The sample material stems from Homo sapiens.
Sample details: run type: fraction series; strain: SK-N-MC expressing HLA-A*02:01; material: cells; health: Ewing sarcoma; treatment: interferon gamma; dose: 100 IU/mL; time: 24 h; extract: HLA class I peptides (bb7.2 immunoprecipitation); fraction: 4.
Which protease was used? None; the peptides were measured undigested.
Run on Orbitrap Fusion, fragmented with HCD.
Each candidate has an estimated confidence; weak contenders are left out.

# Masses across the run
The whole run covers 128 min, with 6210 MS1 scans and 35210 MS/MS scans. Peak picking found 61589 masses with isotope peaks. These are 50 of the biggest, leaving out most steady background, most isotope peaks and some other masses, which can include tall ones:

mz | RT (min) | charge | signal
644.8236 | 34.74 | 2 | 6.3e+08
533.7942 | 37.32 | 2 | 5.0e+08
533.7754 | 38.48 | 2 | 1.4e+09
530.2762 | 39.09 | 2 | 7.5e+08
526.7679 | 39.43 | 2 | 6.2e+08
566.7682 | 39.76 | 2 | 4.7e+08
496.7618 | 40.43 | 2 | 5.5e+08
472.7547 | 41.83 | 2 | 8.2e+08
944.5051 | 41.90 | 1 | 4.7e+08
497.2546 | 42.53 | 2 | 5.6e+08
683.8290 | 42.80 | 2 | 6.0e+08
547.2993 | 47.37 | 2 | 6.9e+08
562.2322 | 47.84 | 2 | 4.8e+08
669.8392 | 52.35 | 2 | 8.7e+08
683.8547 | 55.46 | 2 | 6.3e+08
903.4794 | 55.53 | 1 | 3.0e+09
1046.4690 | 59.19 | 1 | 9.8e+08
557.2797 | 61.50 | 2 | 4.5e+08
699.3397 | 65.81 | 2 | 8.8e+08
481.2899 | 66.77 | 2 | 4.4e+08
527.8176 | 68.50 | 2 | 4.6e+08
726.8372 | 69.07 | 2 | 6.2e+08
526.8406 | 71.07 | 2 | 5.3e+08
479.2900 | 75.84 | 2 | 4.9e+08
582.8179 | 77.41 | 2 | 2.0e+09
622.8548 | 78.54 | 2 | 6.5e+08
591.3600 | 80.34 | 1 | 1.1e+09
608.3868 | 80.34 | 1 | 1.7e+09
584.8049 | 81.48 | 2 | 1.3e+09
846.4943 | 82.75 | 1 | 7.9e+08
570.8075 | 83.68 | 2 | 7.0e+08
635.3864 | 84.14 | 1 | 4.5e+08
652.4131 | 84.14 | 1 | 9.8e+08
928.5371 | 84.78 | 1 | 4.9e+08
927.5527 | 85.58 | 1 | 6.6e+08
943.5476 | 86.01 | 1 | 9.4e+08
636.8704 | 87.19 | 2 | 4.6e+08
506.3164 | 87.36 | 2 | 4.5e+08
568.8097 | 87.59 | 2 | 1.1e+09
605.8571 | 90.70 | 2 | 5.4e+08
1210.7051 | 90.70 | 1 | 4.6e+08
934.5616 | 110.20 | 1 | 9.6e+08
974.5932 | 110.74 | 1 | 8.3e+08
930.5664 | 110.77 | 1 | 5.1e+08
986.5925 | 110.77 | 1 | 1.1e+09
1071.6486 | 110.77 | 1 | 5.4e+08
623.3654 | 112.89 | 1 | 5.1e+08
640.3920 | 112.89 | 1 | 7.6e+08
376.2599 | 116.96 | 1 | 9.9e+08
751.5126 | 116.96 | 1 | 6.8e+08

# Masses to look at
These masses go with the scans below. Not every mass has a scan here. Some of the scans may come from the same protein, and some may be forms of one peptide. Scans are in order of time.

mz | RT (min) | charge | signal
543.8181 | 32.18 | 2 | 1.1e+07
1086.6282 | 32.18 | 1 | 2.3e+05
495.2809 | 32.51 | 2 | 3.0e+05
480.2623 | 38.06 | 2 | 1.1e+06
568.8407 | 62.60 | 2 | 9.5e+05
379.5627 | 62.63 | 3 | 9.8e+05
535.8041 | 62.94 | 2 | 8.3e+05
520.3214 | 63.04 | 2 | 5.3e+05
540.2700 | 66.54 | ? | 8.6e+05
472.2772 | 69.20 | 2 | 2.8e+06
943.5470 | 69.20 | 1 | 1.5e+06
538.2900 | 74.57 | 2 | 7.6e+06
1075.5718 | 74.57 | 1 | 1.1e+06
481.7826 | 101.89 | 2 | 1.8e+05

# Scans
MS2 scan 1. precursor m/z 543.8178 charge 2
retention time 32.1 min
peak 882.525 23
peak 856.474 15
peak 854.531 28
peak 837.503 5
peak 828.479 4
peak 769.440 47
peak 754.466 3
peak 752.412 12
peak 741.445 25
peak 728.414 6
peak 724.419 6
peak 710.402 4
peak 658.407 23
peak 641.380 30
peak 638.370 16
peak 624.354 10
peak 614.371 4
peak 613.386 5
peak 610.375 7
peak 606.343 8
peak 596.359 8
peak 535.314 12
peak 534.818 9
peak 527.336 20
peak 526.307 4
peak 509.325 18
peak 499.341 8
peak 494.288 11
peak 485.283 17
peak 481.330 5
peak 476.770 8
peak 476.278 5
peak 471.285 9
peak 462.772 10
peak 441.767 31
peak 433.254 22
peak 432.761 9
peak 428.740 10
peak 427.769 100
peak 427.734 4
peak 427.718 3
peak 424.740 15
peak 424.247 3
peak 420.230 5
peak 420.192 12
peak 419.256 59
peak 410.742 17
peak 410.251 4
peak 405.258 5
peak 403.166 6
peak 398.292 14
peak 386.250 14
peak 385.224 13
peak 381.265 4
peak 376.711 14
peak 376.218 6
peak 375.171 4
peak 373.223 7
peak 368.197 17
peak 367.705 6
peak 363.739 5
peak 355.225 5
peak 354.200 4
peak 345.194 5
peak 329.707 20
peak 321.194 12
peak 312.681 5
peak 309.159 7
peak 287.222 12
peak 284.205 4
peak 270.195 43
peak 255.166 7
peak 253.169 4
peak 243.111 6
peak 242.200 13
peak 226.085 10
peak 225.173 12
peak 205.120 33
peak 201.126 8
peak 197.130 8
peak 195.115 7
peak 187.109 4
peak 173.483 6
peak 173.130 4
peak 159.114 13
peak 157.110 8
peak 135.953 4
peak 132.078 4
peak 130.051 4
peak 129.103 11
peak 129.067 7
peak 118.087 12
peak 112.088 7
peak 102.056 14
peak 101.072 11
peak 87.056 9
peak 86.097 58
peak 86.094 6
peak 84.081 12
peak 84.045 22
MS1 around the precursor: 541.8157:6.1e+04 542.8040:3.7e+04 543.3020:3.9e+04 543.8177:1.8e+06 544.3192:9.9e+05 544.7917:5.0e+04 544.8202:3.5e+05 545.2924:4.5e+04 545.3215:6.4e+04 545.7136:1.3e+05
Ions assigned: 86.097 is Imm-L/I; 769.440 is b6; 270.195 is b2; 205.120 is y2; 441.767 is b7(2+); 641.380 is b5; 854.531 is a7; 741.445 is a6; 882.525 is b7; 433.254 is b7-NH3(2+); 84.045 is Imm-E-H2O; 527.336 is b4; 509.325 is b4-H2O; 485.283 is b8(2+); 102.056 is Imm-E; 376.711 is b6-NH3(2+); 398.292 is b3; 385.224 is b6(2+); 242.200 is a2; 752.412 is b6-NH3; 118.087 is y1; 535.314 is parent-NH3(2+); 84.081 is Imm-K-NH3; 321.194 is b5(2+); 101.072 is Imm-Q; 624.354 is b5-NH3; 87.056 is Imm-N; 534.818 is parent-H2O(2+); 432.761 is b7-H2O(2+); 476.770 is b8-NH3(2+); 201.126 is internal IS; 499.341 is a4; 255.166 is b4-H2O(2+); 112.088 is Imm-R-NH3; 243.111 is internal NQ; 376.218 is b6-H2O(2+); 613.386 is a5; 312.681 is b5-NH3(2+); 476.278 is b8-H2O(2+); 173.130 is internal IS-CO; 381.265 is b3-NH3; 253.169 is b2-NH3; 187.109 is y2-H2O
Likeliest peptide: RLKENQISV
ID confidence: high, 99%

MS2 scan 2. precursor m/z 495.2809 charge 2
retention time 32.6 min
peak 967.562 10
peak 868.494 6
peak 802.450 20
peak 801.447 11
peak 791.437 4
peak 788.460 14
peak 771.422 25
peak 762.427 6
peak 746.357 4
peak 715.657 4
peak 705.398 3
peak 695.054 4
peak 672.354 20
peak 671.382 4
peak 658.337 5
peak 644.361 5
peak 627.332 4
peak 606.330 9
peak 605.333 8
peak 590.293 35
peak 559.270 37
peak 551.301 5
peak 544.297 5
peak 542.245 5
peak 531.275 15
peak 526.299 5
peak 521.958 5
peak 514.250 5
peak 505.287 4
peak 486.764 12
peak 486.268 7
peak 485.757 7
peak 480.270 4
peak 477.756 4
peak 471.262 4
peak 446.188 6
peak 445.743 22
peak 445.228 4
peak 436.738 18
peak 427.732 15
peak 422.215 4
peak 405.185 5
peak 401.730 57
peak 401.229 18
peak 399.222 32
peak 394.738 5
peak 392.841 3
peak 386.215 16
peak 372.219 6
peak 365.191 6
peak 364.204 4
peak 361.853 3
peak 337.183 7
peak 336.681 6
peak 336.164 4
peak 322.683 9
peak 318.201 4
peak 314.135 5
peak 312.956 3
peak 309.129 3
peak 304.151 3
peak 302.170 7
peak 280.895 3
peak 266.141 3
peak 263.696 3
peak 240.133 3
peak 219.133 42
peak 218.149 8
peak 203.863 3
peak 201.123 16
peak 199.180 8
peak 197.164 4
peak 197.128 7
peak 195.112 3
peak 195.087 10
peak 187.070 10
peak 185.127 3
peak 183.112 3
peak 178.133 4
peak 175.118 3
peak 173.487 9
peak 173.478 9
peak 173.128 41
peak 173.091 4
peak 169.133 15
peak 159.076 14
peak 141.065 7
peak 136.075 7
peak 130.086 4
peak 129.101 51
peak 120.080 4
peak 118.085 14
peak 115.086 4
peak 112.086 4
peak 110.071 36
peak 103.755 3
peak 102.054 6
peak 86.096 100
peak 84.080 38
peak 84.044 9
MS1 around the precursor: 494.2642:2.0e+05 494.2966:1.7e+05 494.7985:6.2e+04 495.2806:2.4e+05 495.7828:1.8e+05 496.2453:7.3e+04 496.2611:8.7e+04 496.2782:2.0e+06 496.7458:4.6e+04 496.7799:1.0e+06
Ions assigned: 86.096 is Imm-L/I; 219.133 is y2; 559.270 is b5; 110.071 is Imm-H; 771.422 is b7; 672.354 is b6; 436.738 is b8(2+); 386.215 is b7(2+); 201.123 is y2-H2O; 427.732 is b8-H2O(2+); 531.275 is a5; 118.085 is y1; 486.764 is parent-NH3(2+); 486.268 is parent-H2O(2+); 762.427 is y7; 336.681 is b6(2+); 365.191 is b3; 446.188 is internal NHGH; 644.361 is a6; 542.245 is b5-NH3; 405.185 is b4-NH3; 318.201 is y3; 422.215 is b4; 445.228 is internal HGHI; 309.129 is internal NHG
Likeliest peptide: INHGHIVTV
ID confidence: fairly high, 95%

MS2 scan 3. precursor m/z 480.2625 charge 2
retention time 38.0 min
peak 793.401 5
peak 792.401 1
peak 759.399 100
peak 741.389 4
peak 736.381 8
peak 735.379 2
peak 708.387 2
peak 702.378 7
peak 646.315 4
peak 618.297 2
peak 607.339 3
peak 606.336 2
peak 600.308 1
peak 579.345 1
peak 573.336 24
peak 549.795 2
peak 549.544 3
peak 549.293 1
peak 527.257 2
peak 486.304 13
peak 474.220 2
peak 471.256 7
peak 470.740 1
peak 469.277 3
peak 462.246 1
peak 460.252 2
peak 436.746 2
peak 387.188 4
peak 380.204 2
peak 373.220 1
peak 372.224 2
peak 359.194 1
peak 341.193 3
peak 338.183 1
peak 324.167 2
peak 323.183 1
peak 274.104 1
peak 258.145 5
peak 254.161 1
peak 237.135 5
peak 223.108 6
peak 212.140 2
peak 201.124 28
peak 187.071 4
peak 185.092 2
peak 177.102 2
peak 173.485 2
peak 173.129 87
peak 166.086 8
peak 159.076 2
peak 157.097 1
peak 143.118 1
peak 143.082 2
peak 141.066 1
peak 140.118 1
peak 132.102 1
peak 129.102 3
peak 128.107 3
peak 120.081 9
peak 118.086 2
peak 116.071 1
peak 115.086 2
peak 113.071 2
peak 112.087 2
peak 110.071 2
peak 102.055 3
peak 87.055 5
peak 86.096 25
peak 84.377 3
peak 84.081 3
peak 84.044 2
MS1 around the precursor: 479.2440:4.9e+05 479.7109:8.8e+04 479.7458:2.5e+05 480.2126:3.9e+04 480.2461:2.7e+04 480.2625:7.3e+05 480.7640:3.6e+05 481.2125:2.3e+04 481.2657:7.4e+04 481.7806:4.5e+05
Ions assigned: 759.399 is y7; 173.129 is a2; 201.124 is b2; 86.096 is Imm-L/I; 573.336 is y5; 486.304 is y4; 471.256 is parent-H2O(2+); 702.378 is y6; 258.145 is b3; 741.389 is y7-H2O; 187.071 is internal GE; 387.188 is b4; 102.055 is Imm-E; 469.277 is y4-NH3; 341.193 is internal SPR; 84.044 is Imm-E-H2O; 474.220 is b5; 380.204 is y7(2+); 436.746 is y8(2+); 185.092 is internal SP; 112.087 is Imm-R-NH3; 159.076 is internal GE-CO; 372.224 is y3-NH3; 254.161 is internal PR; 274.104 is internal GES; 157.097 is internal SP-CO; 359.194 is a4; 323.183 is internal SPR-H2O; 132.102 is y1
Likeliest peptide: SLGESPRTL
ID confidence: high, 98%

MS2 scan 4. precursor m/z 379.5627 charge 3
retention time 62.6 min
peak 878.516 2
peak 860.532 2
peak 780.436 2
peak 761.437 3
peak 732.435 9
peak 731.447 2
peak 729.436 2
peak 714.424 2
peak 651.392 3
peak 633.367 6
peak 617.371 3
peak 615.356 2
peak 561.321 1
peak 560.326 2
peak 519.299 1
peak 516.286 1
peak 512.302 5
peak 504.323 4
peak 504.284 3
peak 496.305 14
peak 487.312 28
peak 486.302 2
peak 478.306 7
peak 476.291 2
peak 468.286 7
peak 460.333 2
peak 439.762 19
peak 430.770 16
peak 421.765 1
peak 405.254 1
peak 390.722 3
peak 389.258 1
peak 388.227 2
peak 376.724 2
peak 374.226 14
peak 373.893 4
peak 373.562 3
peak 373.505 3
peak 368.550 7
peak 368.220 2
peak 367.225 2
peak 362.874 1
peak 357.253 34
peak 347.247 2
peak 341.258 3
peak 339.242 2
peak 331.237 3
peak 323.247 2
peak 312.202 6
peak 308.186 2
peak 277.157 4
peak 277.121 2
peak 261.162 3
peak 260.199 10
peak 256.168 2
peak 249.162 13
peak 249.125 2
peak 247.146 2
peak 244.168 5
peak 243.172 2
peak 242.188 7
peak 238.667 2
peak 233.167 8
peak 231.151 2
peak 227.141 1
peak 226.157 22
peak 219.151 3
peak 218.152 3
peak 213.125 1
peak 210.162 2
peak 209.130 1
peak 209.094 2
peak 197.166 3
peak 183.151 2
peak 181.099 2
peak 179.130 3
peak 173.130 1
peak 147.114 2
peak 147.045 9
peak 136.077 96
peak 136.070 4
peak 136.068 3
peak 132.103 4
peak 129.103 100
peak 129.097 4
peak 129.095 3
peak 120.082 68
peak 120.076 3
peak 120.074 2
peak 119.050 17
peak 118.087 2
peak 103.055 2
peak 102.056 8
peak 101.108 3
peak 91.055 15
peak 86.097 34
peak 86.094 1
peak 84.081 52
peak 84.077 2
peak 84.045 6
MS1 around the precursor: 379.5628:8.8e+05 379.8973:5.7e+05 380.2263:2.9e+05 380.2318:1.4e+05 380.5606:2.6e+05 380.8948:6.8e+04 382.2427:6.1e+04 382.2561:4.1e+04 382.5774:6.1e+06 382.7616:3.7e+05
Ions assigned: 136.077 is Imm-Y; 120.082 is Imm-F; 84.081 is Imm-K-NH3; 357.253 is y3; 86.097 is Imm-L/I; 487.312 is y8(2+); 226.157 is internal PK; 430.770 is y7(2+); 249.162 is a2; 260.199 is y2; 732.435 is y6; 102.056 is Imm-E; 468.286 is y4-H2O; 242.188 is y2-H2O; 478.306 is y8-H2O(2+); 633.367 is y5; 84.045 is Imm-E-H2O; 132.103 is y1; 373.893 is parent-NH3(3+); 277.157 is b2; 504.323 is b4; 219.151 is internal VF-CO; 373.562 is parent-H2O(3+); 390.722 is b6(2+); 179.130 is y3(2+); 651.392 is b5; 341.258 is internal LKV; 504.284 is internal KVFE; 101.108 is Imm-K; 247.146 is internal VF; 249.125 is internal FE-CO; 339.242 is y3-H2O; 615.356 is y5-H2O; 277.121 is internal FE; 780.436 is b6; 243.172 is y2-NH3; 388.227 is b3-NH3; 714.424 is y6-H2O; 860.532 is y7; 421.765 is y7-H2O(2+); 405.254 is b3
Likeliest peptide: YLKVFEPKL
ID confidence: high, 99%

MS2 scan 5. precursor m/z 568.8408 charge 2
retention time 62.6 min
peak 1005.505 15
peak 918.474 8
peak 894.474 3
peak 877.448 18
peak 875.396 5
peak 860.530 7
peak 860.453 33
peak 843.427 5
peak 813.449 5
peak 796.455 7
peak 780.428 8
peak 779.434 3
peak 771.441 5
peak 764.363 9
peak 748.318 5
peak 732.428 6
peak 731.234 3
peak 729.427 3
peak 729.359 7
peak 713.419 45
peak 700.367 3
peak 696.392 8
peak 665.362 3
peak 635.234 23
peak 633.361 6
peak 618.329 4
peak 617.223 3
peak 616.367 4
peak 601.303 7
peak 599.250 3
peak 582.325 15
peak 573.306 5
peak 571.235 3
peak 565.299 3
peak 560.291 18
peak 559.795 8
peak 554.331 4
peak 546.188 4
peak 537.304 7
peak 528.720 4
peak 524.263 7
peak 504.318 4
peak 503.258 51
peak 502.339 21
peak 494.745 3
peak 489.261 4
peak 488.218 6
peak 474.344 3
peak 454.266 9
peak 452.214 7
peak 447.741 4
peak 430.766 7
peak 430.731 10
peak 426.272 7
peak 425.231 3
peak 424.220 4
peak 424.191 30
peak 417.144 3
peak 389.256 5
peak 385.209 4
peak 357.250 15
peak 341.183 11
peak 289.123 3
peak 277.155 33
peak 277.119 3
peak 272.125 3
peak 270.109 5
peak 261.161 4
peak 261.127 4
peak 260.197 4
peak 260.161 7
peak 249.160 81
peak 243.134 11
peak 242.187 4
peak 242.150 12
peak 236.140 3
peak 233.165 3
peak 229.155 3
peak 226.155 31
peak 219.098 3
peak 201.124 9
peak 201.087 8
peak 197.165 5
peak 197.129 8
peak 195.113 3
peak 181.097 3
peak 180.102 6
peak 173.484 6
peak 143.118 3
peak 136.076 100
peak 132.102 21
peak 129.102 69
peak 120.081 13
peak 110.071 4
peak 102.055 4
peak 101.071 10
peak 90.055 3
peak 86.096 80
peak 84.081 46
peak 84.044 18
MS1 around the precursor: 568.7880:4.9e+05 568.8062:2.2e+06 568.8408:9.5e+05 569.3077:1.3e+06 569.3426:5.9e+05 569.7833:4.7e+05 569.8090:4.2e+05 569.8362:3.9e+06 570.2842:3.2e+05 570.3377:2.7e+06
The same neutral mass as scan 4, at another charge and at about the same time. The peaks in common include scan 4's b6, y1, y2, y3, y5, y6, y7 and y7(2+).
Ions assigned: 136.076 is Imm-Y; 249.160 is a2; 86.096 is Imm-L/I; 84.081 is Imm-K-NH3; 860.453 is b7-NH3; 277.155 is b2; 132.102 is y1; 84.044 is Imm-E-H2O; 357.250 is y3; 120.081 is Imm-F; 430.731 is b7-NH3(2+); 780.428 is b6; 860.530 is y7; 430.766 is y7(2+); 732.428 is y6; 633.361 is y5; 260.197 is y2; 102.055 is Imm-E; 504.318 is b4
Likeliest peptide: YLKVFEPKL
ID confidence: high, 98%
Another precursor seems to contribute: KLFLPDGM(ox)EA, 2+, precursor 568.79. Ions: 90.055 is y1; 219.098 is y2; 242.187 is b2; 389.256 is b3; 502.339 is b4; 635.234 is y6; 748.318 is y7; 771.441 is b7; 918.474 is b8

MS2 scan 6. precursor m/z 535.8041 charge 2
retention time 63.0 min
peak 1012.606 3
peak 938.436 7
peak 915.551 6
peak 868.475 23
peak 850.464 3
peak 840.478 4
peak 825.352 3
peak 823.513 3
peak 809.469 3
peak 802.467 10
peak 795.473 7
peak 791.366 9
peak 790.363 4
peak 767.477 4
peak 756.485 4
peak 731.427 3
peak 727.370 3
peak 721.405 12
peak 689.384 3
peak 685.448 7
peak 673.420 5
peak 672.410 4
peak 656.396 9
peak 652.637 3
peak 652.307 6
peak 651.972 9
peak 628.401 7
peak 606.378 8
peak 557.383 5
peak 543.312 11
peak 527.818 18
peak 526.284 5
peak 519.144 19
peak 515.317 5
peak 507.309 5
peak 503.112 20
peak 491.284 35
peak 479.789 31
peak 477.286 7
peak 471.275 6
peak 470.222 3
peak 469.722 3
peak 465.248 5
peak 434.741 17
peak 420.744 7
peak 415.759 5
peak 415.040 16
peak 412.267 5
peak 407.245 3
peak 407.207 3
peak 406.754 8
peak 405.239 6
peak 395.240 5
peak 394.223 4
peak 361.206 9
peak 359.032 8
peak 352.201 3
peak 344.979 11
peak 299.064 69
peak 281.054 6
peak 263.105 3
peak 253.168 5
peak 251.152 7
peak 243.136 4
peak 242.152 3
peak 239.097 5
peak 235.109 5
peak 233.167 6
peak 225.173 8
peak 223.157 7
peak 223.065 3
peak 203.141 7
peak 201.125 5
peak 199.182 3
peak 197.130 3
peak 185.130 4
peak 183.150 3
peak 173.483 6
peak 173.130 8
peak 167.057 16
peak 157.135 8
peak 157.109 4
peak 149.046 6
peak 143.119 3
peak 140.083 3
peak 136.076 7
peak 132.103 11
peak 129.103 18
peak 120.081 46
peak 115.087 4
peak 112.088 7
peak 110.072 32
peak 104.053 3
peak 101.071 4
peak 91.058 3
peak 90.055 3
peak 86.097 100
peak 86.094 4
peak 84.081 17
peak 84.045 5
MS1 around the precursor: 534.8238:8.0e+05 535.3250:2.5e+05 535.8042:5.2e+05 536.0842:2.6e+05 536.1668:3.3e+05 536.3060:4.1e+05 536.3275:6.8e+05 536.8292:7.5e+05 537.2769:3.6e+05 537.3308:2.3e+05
Ions assigned: 86.097 is Imm-L/I; 120.081 is Imm-F; 491.284 is b8(2+); 110.072 is Imm-H; 868.475 is b7; 434.741 is b7(2+); 84.081 is Imm-K-NH3; 721.405 is b6; 361.206 is b6(2+); 606.378 is b5; 203.141 is y2; 84.045 is Imm-Q-NH3; 507.309 is b4; 465.248 is internal HLVD; 394.223 is b3; 101.071 is Imm-Q; 185.130 is y2-H2O; 840.478 is a7; 352.201 is b6-H2O(2+); 90.055 is y1; 850.464 is b7-H2O
Likeliest peptide: KQHLVDFLA
ID confidence: high, 99%
Another precursor seems to contribute: RLAAMLRQL, 2+, precursor 536.33. Ions: 132.103 is y1; 543.312 is b5; 656.396 is b6; 731.427 is y6; 802.467 is y7; 915.551 is y8

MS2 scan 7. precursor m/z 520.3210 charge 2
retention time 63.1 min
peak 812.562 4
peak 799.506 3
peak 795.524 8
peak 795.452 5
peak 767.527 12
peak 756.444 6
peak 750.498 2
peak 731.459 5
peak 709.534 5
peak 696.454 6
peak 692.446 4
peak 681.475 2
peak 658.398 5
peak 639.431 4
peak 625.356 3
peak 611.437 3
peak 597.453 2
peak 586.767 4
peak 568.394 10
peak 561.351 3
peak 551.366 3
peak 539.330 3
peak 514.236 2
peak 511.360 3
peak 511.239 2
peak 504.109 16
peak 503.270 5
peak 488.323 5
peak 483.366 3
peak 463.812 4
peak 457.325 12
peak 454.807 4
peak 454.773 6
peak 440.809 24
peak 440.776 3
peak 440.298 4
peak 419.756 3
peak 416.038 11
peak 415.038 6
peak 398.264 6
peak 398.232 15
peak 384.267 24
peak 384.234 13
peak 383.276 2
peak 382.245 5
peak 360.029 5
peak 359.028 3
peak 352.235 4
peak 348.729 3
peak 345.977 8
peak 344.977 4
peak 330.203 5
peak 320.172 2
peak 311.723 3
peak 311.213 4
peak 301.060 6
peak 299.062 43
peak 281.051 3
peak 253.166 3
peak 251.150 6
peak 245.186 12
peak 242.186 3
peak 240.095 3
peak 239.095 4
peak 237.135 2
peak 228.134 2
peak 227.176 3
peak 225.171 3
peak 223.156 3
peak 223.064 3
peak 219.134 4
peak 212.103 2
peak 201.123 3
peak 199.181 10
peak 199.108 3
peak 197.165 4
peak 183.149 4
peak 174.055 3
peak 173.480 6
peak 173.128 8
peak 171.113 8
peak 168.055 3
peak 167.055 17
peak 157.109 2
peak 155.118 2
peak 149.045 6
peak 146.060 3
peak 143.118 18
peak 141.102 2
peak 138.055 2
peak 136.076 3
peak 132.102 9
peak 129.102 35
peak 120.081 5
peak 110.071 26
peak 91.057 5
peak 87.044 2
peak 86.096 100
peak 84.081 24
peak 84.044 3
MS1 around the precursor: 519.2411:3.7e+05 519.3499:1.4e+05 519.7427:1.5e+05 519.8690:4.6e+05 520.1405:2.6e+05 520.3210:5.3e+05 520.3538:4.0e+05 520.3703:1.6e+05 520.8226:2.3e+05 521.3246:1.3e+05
Ions assigned: 86.096 is Imm-L/I; 110.071 is Imm-H; 84.081 is Imm-K-NH3; 143.118 is a2; 398.232 is b7(2+); 245.186 is y2; 132.102 is y1; 171.113 is b2; 756.444 is y6; 454.773 is b8(2+); 731.459 is b7-CH4SO; 488.323 is parent-CH4SO(2+); 795.452 is b7; 382.245 is y3; 658.398 is b6; 692.446 is y6-CH4SO; 227.176 is y2-H2O
Likeliest peptide: GLIKM(ox)VHLL
ID confidence: high, 99%
Another precursor seems to contribute: RLLGKAGVLL, 2+, precursor 520.35. Ions: 383.276 is b3; 440.298 is b4; 568.394 is b5; 639.431 is b6; 696.454 is b7; 795.524 is b8

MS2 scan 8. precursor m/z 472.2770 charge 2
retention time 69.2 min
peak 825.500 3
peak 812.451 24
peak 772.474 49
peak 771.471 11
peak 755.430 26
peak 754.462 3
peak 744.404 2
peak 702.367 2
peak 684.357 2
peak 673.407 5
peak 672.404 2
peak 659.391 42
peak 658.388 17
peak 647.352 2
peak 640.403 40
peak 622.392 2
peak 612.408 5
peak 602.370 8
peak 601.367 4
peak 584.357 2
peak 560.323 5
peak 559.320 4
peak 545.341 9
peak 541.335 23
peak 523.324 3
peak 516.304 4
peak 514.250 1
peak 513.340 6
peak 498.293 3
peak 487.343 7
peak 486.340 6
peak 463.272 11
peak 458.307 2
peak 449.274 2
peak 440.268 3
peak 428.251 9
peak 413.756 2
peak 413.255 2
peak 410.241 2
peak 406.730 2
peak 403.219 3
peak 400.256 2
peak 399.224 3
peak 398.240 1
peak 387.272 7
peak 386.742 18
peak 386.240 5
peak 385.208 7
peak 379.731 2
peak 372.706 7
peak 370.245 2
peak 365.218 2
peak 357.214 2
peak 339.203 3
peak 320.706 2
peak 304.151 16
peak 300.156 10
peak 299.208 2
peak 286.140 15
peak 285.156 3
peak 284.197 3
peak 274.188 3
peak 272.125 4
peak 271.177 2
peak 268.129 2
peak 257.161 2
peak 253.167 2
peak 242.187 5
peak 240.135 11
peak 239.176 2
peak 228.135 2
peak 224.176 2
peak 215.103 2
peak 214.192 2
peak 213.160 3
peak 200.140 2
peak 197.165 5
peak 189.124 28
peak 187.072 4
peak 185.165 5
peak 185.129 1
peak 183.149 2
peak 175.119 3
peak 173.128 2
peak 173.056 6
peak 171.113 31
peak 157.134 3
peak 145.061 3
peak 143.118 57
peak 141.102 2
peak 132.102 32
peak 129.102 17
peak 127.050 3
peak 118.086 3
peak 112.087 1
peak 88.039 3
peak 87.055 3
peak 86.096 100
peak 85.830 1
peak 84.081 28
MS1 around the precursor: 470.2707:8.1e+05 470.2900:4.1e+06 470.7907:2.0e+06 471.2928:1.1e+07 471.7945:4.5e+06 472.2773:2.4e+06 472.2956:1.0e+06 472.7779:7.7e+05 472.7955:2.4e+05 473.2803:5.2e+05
Ions assigned: 86.096 is Imm-L/I; 640.403 is b6; 132.102 is y1; 189.124 is y2; 84.081 is Imm-K-NH3; 755.430 is b7; 812.451 is b8; 541.335 is b5; 304.151 is y3; 286.140 is y3-H2O; 463.272 is parent-H2O(2+); 300.156 is internal LGE; 428.251 is b4; 385.208 is y4-H2O; 513.340 is a5; 173.056 is internal DG; 185.165 is internal LV-CO; 242.187 is b2; 612.408 is a6; 272.125 is internal VDG; 187.072 is internal GE; 516.304 is y5; 399.224 is internal GELV; 88.039 is Imm-D; 145.061 is internal DG-CO; 403.219 is y4; 213.160 is internal LV; 498.293 is y5-H2O; 523.324 is b5-H2O; 299.208 is b3; 215.103 is internal VD; 684.357 is y7-H2O; 622.392 is b6-H2O; 410.241 is b4-H2O; 214.192 is a2; 702.367 is y7; 400.256 is a4; 406.730 is b8(2+); 320.706 is b6(2+); 224.176 is b2-H2O
Likeliest peptide: KLGELVDGL
ID confidence: high, 99%
Another precursor seems to contribute: AVIGDVIRV, 2+, precursor 471.29. Ions: 118.086 is y1; 171.113 is b2; 274.188 is y2; 284.197 is b3; 387.272 is y3; 486.340 is y4; 601.367 is y5; 658.388 is y6; 771.471 is y7

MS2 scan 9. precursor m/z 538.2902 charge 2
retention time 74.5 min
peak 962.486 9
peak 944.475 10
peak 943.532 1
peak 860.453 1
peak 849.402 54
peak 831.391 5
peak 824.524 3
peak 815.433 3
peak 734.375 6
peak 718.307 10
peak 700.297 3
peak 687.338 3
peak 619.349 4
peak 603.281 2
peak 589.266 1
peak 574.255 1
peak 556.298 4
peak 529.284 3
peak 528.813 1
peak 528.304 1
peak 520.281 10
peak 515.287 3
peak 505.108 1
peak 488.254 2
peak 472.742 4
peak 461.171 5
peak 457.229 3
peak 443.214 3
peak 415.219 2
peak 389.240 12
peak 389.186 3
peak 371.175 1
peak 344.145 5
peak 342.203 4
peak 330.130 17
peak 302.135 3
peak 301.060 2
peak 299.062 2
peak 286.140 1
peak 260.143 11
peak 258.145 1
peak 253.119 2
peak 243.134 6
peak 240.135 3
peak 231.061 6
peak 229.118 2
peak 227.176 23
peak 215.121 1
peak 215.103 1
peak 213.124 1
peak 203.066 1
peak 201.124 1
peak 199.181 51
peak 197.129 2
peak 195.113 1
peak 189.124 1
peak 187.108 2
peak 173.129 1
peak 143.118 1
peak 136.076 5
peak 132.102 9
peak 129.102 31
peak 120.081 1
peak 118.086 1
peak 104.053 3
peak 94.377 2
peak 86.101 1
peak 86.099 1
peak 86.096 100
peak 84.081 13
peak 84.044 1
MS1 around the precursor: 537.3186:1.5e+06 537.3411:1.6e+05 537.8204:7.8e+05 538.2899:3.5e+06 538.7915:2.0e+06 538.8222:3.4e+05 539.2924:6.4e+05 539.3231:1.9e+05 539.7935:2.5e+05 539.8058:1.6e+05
Ions assigned: 86.096 is Imm-L/I; 849.402 is y7; 199.181 is a2; 227.176 is b2; 330.130 is internal DDV; 84.081 is Imm-K-NH3; 389.240 is y3; 260.143 is internal MK; 944.475 is b8; 520.281 is y4; 132.102 is y1; 962.486 is y8; 734.375 is y6; 243.134 is y2-H2O; 231.061 is internal DD; 344.145 is internal IDD; 461.171 is internal DDVM; 831.391 is y7-H2O; 472.742 is b8(2+); 619.349 is y5; 556.298 is b5; 342.203 is b3; 389.186 is internal MKE; 443.214 is internal IDDV; 240.135 is internal KE-H2O; 529.284 is parent-H2O(2+); 457.229 is b4; 687.338 is b6; 104.053 is Imm-M; 815.433 is b7; 488.254 is internal VMKE; 187.108 is internal DV-CO; 229.118 is internal ID; 258.145 is internal KE; 84.044 is Imm-E-H2O; 528.304 is a5; 215.103 is internal DV; 201.124 is internal ID-CO; 371.175 is internal MKE-H2O; 203.066 is internal DD-CO
Likeliest peptide: IIDDVMKEL
ID confidence: high, 99%

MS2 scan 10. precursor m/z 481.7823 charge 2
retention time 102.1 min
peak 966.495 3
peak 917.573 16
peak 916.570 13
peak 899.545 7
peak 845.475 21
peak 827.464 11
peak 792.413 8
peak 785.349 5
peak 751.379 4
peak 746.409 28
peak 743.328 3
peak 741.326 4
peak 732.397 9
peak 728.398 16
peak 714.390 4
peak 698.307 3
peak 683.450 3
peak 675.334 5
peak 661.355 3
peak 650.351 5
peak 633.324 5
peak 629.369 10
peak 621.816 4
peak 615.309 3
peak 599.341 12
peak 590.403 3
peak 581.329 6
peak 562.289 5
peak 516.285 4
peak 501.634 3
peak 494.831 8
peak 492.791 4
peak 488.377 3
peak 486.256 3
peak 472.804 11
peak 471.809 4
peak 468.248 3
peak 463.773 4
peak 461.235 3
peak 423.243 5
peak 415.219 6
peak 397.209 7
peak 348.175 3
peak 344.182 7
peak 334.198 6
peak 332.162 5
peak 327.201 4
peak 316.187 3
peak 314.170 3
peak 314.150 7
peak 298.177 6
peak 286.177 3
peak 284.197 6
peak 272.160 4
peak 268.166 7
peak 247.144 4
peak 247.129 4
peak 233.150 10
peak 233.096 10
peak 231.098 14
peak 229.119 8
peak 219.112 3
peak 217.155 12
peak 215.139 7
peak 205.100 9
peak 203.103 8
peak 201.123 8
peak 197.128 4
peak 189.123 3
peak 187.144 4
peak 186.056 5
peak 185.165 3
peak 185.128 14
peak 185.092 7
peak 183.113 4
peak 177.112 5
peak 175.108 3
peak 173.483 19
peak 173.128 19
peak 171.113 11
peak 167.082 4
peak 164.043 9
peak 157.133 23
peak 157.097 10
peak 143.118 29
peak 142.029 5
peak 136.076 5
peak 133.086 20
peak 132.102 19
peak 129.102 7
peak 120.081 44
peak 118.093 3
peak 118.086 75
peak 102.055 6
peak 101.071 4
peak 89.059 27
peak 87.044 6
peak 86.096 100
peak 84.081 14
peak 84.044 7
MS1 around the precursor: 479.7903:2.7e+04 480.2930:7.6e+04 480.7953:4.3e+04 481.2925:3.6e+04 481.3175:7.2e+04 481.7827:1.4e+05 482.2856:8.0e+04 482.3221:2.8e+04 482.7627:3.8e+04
Ions assigned: 86.096 is Imm-L/I; 118.086 is y1; 120.081 is Imm-F; 845.475 is b8; 827.464 is b8-H2O; 732.397 is b7; 397.209 is b4-H2O; 84.044 is Imm-E-H2O; 344.182 is b3; 215.139 is b2; 102.055 is Imm-E; 284.197 is internal AVI; 415.219 is b4; 633.324 is b6; 562.289 is b5; 197.128 is b2-H2O; 714.390 is b7-H2O; 187.144 is a2; 314.170 is internal LEA; 615.309 is b6-H2O; 316.187 is a3
Likeliest peptide: TLEAFAVIV
ID confidence: high, 98%

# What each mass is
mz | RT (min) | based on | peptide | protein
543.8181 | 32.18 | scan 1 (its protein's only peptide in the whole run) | RLKENQISV | DBP (rests on one peptide)
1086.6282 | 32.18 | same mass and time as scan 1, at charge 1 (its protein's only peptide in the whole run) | RLKENQISV | DBP (rests on one peptide)
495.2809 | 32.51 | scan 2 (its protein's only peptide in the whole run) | INHGHIVTV | RDH10 (rests on one peptide)
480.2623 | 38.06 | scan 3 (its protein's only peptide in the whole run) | SLGESPRTL | ABLIM1 (rests on one peptide)
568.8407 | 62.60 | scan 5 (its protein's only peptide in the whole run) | YLKVFEPKL | AP2M1 (rests on one peptide)
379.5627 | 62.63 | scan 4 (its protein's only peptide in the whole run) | YLKVFEPKL | AP2M1 (rests on one peptide)
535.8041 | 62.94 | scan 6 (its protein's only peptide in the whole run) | KQHLVDFLA | YARS2 (rests on one peptide)
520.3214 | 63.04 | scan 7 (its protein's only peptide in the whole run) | GLIKM(ox)VHLL | TMEM205 (rests on one peptide)
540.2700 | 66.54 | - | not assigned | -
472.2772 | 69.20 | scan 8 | KLGELVDGL | VPS52
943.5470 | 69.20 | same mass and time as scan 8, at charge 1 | KLGELVDGL | VPS52
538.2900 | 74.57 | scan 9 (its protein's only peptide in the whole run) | IIDDVMKEL | CEP76 (rests on one peptide)
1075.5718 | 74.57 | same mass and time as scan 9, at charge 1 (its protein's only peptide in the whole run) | IIDDVMKEL | CEP76 (rests on one peptide)
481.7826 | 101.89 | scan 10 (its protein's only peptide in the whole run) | TLEAFAVIV | ADAM32 (rests on one peptide)